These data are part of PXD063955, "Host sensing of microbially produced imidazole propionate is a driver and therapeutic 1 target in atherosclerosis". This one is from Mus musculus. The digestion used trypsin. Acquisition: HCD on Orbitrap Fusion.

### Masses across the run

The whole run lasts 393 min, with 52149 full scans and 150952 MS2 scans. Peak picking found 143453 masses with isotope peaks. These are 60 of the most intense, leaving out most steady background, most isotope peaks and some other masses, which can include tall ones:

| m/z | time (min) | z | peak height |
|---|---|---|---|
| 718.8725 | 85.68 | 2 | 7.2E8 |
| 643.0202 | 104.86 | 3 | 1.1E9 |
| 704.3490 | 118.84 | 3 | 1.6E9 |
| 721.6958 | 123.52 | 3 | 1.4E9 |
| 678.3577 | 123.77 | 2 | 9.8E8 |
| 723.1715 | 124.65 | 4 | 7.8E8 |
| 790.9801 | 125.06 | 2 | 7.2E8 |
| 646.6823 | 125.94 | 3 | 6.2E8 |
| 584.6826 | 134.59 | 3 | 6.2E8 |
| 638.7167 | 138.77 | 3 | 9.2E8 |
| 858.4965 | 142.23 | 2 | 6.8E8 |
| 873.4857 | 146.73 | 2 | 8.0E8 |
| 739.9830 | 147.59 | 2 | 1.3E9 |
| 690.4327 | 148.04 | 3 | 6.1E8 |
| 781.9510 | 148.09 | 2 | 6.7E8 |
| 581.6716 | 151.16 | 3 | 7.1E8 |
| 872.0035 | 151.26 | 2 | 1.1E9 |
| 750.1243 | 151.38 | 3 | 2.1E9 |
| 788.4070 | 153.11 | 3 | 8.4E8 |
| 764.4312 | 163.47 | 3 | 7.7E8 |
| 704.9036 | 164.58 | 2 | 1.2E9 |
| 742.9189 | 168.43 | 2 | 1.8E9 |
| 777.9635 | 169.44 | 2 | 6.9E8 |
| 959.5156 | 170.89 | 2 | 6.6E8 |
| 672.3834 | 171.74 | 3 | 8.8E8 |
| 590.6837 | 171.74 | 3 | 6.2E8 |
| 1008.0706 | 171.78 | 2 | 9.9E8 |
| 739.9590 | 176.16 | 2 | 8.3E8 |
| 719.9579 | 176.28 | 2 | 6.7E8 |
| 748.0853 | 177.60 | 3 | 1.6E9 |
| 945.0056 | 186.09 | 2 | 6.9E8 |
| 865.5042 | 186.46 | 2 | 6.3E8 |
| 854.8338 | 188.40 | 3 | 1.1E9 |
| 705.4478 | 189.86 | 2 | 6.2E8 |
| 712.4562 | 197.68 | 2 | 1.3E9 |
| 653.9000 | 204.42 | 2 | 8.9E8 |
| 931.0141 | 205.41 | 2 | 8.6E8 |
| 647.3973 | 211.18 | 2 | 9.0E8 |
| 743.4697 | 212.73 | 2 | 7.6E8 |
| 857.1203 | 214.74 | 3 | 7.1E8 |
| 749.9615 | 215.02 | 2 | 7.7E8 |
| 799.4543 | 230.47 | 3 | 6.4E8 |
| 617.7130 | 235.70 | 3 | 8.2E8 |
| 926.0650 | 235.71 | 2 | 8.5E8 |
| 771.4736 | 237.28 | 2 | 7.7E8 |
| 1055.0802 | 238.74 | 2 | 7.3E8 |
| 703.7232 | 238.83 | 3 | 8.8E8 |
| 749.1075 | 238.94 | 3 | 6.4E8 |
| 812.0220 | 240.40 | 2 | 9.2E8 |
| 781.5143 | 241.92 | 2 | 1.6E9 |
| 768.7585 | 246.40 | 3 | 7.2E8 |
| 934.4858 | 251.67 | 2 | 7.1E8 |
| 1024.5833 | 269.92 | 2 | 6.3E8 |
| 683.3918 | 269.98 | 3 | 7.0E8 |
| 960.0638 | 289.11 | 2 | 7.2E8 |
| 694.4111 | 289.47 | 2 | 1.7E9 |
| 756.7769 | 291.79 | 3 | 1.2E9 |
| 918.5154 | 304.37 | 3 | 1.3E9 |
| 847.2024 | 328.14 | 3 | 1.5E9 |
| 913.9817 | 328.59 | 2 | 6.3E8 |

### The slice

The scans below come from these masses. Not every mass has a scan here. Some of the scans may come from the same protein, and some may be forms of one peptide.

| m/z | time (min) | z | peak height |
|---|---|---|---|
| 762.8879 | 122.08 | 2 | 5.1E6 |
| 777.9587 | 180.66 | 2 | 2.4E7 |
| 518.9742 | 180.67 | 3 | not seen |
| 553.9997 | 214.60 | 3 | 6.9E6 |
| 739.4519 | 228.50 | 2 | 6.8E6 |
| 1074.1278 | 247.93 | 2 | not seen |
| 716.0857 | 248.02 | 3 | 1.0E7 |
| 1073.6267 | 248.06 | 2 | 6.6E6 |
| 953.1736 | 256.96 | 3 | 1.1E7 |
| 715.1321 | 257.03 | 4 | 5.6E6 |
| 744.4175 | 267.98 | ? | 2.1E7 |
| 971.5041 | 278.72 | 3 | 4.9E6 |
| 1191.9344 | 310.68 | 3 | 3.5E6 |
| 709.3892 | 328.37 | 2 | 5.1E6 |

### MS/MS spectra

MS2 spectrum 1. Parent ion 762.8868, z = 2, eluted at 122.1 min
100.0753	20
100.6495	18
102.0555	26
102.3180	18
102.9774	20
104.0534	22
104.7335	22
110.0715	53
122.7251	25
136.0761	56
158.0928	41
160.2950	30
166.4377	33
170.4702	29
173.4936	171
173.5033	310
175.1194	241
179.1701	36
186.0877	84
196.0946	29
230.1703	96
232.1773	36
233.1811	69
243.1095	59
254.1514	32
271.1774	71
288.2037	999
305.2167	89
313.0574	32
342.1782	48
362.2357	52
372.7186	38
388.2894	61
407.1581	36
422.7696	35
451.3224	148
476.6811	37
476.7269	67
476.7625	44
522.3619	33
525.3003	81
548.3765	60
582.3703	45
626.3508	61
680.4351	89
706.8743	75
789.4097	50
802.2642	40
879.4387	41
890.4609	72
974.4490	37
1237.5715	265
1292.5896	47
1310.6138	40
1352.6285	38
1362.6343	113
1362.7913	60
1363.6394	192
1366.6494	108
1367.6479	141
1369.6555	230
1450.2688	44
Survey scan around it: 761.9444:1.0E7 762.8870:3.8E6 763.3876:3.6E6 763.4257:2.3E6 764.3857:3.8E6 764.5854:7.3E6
Annotation: 175.1194 is y1, 288.2037 is y2, 362.2357 is b1, 525.3003 is b2, 626.3508 is b3, 789.4097 is b4, 890.4609 is b5, 1237.5715 is b8, 158.0928 is y1-NH3, 271.1774 is y2-NH3, 104.0534 is immonium M, 136.0761 is immonium Y, 305.2167 is whole tag
Best match: [TMTpro]-GYTYTMTDIR
Reliability: 0.99

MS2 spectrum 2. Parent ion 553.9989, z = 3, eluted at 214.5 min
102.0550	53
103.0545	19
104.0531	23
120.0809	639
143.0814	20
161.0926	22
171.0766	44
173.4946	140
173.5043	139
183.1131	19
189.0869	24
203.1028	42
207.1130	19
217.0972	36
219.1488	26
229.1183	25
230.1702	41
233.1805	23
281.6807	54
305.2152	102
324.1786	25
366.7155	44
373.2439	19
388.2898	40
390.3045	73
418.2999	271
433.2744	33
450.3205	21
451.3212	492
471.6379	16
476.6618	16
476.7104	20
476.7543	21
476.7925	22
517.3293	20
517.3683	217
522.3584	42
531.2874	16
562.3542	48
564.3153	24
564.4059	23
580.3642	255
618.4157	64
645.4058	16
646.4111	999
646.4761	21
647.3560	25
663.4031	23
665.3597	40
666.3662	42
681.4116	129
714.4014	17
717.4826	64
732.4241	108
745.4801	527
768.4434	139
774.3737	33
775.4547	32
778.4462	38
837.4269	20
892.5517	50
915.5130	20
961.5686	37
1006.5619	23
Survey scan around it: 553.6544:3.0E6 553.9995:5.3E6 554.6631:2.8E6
Annotation: 451.3212 is y1, 580.3642 is y2, 681.4116 is y3, 768.4434 is y4, 915.5130 is y5, 418.2999 is b1, 517.3683 is b2, 646.4111 is b3, 745.4801 is b4, 892.5517 is b5, 562.3542 is y2-H2O, 281.6807 is y2-H2O^2, 663.4031 is y3-H2O, 961.5686 is b6-H2O, 390.3045 is a1, 618.4157 is a3, 717.4826 is a4, 161.0926 is int. ST-CO, 171.0766 is int. ST-H2O, 189.0869 is int. ST, 229.1183 is int. VE, 102.0550 is immonium E, 120.0809 is immonium F, 305.2152 is whole tag
Best match: [TMTpro]-LVEVFSTEK[TMTpro]
Reliability: 0.99

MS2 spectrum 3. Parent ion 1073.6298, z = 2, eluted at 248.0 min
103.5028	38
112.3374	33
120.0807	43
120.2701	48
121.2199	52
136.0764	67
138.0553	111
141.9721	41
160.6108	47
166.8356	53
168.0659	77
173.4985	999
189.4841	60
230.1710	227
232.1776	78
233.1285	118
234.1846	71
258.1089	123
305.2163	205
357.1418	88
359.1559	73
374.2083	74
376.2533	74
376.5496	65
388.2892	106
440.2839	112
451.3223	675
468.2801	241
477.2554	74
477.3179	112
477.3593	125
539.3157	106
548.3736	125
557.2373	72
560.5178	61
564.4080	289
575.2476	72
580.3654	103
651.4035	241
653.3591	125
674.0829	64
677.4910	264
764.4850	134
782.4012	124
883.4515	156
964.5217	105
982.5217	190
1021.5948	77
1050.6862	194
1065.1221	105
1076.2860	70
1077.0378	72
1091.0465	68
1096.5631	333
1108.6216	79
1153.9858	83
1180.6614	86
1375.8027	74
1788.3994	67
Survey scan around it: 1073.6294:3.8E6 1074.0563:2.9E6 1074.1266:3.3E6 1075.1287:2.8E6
Annotation: 451.3223 is y1, 564.4080 is y2, 677.4910 is y3, 1050.6862 is y6, 468.2801 is b1, 539.3157 is b2, 653.3591 is b3, 782.4012 is b4, 883.4515 is b5, 982.5217 is b6, 1096.5631 is b7, 440.2839 is a1, 1065.1221 is prec-NH3^2, 374.2083 is int. PYL, 136.0764 is immonium Y, 305.2163 is whole tag
Best match: [TMTpro]-YANETVNPYLIIK[TMTpro]
Reliability: 0.99

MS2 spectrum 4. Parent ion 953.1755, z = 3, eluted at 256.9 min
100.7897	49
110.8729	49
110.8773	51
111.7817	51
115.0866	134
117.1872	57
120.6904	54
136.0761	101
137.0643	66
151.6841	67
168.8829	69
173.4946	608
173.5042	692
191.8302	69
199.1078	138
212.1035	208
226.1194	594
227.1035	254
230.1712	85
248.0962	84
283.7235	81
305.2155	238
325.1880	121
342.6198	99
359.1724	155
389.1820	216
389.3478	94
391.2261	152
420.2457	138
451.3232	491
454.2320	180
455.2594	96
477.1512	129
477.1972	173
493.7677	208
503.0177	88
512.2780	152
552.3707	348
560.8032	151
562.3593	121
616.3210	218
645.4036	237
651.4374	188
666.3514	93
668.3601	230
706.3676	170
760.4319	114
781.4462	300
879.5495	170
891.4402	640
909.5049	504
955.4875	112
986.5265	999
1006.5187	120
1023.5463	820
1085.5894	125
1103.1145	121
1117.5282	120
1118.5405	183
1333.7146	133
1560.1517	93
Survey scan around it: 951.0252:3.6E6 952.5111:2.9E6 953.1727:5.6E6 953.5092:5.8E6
Annotation: 451.3232 is y1, 645.4036 is y3, 760.4319 is y4, 986.5265 is y6, 493.7677 is y6^2, 1085.5894 is y7, 1333.7146 is y9, 420.2457 is b1, 668.3601 is b3, 781.4462 is b4, 909.5049 is b5, 1023.5463 is b6, 1006.5187 is b6-NH3, 389.1820 is int. PQY, 136.0761 is immonium Y, 305.2155 is whole tag
Best match: [TMTpro]-DTFLQNPQYIFTVPEDGHK[TMTpro]
Reliability: 0.99

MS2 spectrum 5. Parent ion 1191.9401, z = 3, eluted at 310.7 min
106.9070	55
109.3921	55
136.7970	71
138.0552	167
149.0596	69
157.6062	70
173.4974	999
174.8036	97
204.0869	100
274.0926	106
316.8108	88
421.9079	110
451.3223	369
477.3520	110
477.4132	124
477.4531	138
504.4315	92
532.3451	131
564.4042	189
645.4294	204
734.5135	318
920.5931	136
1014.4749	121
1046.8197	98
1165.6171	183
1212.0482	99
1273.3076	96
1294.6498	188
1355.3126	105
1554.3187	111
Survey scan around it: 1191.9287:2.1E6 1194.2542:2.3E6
Annotation: 451.3223 is y1, 564.4042 is y2, 734.5135 is y4, 920.5931 is y5, 532.3451 is b3, 645.4294 is b4, 1165.6171 is b8, 1294.6498 is b9
Best match: [TMTpro]-GGLIC[Carbamidomethyl]C[Carbamidomethyl]SIESPSQEEQEVETDWGLLK[TMTpro] isolated at M+1
Reliability: 0.85
Competing matches: something else (0.15)

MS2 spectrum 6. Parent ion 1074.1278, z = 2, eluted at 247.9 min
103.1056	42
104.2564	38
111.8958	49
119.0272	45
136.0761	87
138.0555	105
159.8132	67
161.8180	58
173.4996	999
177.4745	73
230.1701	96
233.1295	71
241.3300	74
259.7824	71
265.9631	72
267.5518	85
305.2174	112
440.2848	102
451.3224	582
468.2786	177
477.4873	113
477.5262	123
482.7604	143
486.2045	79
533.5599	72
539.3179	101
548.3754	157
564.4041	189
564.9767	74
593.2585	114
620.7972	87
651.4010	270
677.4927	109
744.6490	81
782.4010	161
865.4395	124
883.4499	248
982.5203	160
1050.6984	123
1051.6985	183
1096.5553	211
Annotation: 451.3224 is y1, 564.4041 is y2, 677.4927 is y3, 1050.6984 is y6, 468.2786 is b1, 539.3179 is b2, 782.4010 is b4, 883.4499 is b5, 982.5203 is b6, 1096.5553 is b7, 865.4395 is b5-H2O, 440.2848 is a1, 136.0761 is immonium Y, 305.2174 is whole tag, 1051.6985 is y6 isotope
Best match: [TMTpro]-YANETVNPYLIIK[TMTpro] isolated at M+1
Reliability: 0.99

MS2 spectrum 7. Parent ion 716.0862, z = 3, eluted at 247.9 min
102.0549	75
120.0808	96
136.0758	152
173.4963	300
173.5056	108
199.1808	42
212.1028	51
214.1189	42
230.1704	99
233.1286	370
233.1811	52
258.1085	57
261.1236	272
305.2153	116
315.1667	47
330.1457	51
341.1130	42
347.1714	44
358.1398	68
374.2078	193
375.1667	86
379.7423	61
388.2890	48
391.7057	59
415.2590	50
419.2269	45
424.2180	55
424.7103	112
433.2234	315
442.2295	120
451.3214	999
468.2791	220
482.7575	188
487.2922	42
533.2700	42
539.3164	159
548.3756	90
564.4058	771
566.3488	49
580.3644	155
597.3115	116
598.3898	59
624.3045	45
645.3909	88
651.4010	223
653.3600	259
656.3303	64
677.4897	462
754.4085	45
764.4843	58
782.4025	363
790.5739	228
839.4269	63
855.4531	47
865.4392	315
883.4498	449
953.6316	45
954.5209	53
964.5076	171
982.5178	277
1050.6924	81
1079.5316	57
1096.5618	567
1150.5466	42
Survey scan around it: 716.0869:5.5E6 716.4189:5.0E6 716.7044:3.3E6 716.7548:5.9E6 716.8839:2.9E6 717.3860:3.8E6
The same neutral mass as scan 3, at another charge and at about the same time. Recurring here: scan 3's b4, b5, b6, b7, y1, y2, y3 and y6.
Annotation: 451.3214 is y1, 564.4058 is y2, 677.4897 is y3, 790.5739 is y4, 953.6316 is y5, 1050.6924 is y6, 468.2791 is b1, 539.3164 is b2, 653.3600 is b3, 782.4025 is b4, 883.4498 is b5, 982.5178 is b6, 1096.5618 is b7, 865.4392 is b5-H2O, 964.5076 is b6-H2O, 1079.5316 is b7-NH3, 754.4085 is a4, 855.4531 is a5, 954.5209 is a6, 212.1028 is int. NP, 214.1189 is int. VN, 233.1286 is int. PY-CO, 261.1236 is int. PY, 315.1667 is int. TVN, 374.2078 is int. PYL, 375.1667 is int. NPY, 487.2922 is int. PYLI, 102.0549 is immonium E, 136.0758 is immonium Y, 305.2153 is whole tag
Best match: [TMTpro]-YANETVNPYLIIK[TMTpro]
Reliability: 0.99

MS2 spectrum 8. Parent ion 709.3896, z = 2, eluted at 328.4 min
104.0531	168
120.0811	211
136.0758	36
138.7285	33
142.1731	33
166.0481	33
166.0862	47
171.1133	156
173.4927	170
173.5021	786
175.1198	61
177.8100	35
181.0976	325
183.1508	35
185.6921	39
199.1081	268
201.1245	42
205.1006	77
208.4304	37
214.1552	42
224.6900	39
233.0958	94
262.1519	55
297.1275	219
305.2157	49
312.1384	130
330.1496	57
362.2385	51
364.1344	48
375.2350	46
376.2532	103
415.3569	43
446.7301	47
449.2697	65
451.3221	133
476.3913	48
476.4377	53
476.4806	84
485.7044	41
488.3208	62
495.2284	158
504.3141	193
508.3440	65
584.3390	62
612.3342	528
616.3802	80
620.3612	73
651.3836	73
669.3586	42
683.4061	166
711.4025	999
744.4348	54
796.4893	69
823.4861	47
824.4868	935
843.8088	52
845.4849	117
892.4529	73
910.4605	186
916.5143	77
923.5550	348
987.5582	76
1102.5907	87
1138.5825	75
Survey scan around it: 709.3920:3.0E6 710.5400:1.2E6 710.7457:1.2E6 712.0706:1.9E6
Annotation: 166.0862 is y1, 297.1275 is y2, 495.2284 is y4, 362.2385 is b1, 449.2697 is b2, 612.3342 is b3, 711.4025 is b4, 824.4868 is b5, 923.5550 is b6, 584.3390 is a3, 683.4061 is a4, 796.4893 is a5, 171.1133 is int. PT-CO, 181.0976 is int. PT-H2O, 199.1081 is int. PT, 205.1006 is int. TM-CO, 233.0958 is int. TM, 312.1384 is int. PTM-H2O, 330.1496 is int. PTM, 104.0531 is immonium M, 120.0811 is immonium F, 136.0758 is immonium Y, 305.2157 is whole tag
Best match: [TMTpro]-GSYVLVPTMF
Reliability: 0.99

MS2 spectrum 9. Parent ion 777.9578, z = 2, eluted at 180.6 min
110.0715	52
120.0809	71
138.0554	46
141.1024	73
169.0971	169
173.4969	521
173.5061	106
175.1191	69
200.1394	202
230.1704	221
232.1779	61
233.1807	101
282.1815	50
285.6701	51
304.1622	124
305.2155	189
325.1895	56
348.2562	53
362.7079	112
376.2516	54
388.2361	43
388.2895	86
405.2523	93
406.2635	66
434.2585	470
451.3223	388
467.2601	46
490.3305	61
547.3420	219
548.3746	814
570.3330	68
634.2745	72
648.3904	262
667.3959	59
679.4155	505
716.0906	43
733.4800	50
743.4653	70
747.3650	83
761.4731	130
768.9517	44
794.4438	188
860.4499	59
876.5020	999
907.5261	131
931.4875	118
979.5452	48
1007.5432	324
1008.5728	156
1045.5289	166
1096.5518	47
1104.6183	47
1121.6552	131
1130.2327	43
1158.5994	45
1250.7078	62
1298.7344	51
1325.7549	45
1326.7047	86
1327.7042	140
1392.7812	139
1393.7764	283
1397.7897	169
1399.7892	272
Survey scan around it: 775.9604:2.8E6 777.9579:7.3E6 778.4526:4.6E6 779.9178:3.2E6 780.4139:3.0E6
Annotation: 451.3223 is y1, 548.3746 is y2, 679.4155 is y3, 794.4438 is y4, 907.5261 is y5, 1008.5728 is y6, 1121.6552 is y7, 434.2585 is b1, 547.3420 is b2, 648.3904 is b3, 761.4731 is b4, 876.5020 is b5, 1007.5432 is b6, 743.4653 is b4-H2O, 406.2635 is a1, 733.4800 is a4, 979.5452 is a6, 768.9517 is prec-H2O^2, 305.2155 is whole tag
Best match: [TMTpro]-ELTLDMPK[TMTpro]
Reliability: 0.99

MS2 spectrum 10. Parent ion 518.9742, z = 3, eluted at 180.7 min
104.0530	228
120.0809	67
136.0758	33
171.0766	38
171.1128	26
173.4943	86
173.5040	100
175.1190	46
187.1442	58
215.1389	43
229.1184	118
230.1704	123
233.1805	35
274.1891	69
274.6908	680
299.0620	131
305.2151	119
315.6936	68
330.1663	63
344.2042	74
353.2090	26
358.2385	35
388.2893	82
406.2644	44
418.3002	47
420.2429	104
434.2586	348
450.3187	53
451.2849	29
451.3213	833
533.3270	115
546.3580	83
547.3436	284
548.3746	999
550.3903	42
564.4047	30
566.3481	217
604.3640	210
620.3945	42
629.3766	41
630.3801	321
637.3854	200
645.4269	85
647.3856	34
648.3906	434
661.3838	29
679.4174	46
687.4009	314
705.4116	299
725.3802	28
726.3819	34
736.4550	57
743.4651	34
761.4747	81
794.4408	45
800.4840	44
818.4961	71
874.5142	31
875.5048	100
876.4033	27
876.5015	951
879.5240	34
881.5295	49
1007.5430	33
The same neutral mass as scan 9, at another charge and at about the same time. The peaks in common include scan 9's b3, b4, b5, b6, y1, y2, y3 and y4.
Annotation: 451.3213 is y1, 548.3746 is y2, 274.6908 is y2^2, 679.4174 is y3, 794.4408 is y4, 434.2586 is b1, 547.3436 is b2, 648.3906 is b3, 761.4747 is b4, 876.5015 is b5, 1007.5430 is b6, 630.3801 is b3-H2O, 743.4651 is b4-H2O, 406.2644 is a1, 620.3945 is a3, 187.1442 is int. LT-CO, 215.1389 is int. LT, 229.1184 is int. LD, 330.1663 is int. TLD, 104.0530 is immonium M, 305.2151 is whole tag
Best match: [TMTpro]-ELTLDMPK[TMTpro]
Reliability: 0.99
Further peaks fit a co-eluting peptide: [TMTpro]-DIATIVADK[TMTpro], charge 3, m/z 518.65; its peaks: 533.3270 is b2, 566.3481 is y2, 604.3640 is b3, 637.3854 is y3, 705.4116 is b4, 736.4550 is y4, 818.4961 is b5

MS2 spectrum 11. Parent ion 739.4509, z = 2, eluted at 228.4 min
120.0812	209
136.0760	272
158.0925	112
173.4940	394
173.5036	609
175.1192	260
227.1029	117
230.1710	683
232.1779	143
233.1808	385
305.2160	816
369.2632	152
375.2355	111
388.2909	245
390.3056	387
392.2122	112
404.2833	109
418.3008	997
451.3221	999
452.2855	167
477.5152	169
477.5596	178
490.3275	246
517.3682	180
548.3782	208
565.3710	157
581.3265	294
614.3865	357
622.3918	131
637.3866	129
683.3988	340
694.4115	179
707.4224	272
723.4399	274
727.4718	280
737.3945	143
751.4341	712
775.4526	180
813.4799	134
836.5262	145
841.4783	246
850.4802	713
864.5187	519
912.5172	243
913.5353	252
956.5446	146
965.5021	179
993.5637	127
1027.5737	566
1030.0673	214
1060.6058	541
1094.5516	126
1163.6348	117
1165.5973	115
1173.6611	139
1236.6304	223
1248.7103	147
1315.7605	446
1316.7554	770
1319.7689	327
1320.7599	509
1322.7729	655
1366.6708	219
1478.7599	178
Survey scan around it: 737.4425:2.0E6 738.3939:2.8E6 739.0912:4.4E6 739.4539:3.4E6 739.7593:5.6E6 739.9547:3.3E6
Annotation: 451.3221 is y1, 614.3865 is y2, 727.4718 is y3, 913.5353 is y5, 1060.6058 is y6, 418.3008 is b1, 565.3710 is b2, 622.3918 is b3, 751.4341 is b4, 864.5187 is b5, 390.3056 is a1, 723.4399 is a4, 836.5262 is a5, 120.0812 is immonium F, 136.0760 is immonium Y, 305.2160 is whole tag
Best match: [TMTpro]-LFGELYK[TMTpro]
Reliability: 0.99

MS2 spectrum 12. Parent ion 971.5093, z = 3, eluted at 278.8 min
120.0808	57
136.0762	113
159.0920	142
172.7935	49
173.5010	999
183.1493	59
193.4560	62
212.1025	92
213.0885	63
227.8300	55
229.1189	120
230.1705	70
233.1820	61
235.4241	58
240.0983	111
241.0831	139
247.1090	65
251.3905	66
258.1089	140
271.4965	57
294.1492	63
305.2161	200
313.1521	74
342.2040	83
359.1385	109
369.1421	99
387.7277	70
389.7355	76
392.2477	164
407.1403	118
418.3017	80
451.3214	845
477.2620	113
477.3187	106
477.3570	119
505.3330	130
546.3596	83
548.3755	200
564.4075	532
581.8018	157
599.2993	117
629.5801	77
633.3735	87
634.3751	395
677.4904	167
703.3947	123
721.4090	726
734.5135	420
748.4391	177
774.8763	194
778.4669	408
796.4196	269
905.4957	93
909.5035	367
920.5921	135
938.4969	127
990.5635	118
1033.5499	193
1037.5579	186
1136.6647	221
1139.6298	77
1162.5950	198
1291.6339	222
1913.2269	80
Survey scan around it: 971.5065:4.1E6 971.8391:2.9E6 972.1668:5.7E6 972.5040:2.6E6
Annotation: 451.3214 is y1, 564.4075 is y2, 677.4904 is y3, 734.5135 is y4, 920.5921 is y5, 1136.6647 is y7, 392.2477 is b1, 505.3330 is b2, 634.3751 is b3, 721.4090 is b4, 905.4957 is b6, 1033.5499 is b7, 1162.5950 is b8, 1291.6339 is b9, 703.3947 is b4-H2O, 229.1189 is int. EV, 240.0983 is int. QE-H2O, 258.1089 is int. QE, 313.1521 is int. PSQ, 359.1385 is int. DWG, 159.0920 is immonium W, 305.2161 is whole tag
Best match: [TMTpro]-SIESPSQEEQEVETDWGLLK[TMTpro]
Reliability: 0.99

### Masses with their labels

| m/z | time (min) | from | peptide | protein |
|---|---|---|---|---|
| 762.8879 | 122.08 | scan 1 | [TMTpro]-GYTYTMTDIR | Capn6 |
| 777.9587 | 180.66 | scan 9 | [TMTpro]-ELTLDMPK[TMTpro] | Capn6 |
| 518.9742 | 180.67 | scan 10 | [TMTpro]-ELTLDMPK[TMTpro] | Capn6 |
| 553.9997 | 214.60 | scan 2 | [TMTpro]-LVEVFSTEK[TMTpro] | Capn6 |
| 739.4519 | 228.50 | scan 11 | [TMTpro]-LFGELYK[TMTpro] | Capn6 |
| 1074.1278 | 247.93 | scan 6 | [TMTpro]-YANETVNPYLIIK[TMTpro] isolated at M+1 | Capn6 |
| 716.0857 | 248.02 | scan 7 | [TMTpro]-YANETVNPYLIIK[TMTpro] | Capn6 |
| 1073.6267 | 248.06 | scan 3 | [TMTpro]-YANETVNPYLIIK[TMTpro] | Capn6 |
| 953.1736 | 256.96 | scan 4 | [TMTpro]-DTFLQNPQYIFTVPEDGHK[TMTpro] | Capn6 |
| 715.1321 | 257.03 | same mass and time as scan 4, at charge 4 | [TMTpro]-DTFLQNPQYIFTVPEDGHK[TMTpro] | Capn6 |
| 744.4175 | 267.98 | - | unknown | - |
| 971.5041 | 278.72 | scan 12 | [TMTpro]-SIESPSQEEQEVETDWGLLK[TMTpro] | Capn6 |
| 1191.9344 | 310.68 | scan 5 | [TMTpro]-GGLIC[Carbamidomethyl]C[Carbamidomethyl]SIESPSQEEQEVETDWGLLK[TMTpro] isolated at M+1 | Capn6 |
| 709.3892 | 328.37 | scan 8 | [TMTpro]-GSYVLVPTMF | Capn6 |

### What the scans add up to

- Scans 1, 2, 3, 4, 5, 6, 7, 8, 9, 10, 11 and 12: 9 peptides of Calpain-6 (Capn6, O35646). These scans cover residues 214-220, 225-260, 268-276, 379-397, 465-474, 496-503 and 532-544 of its 641 residues.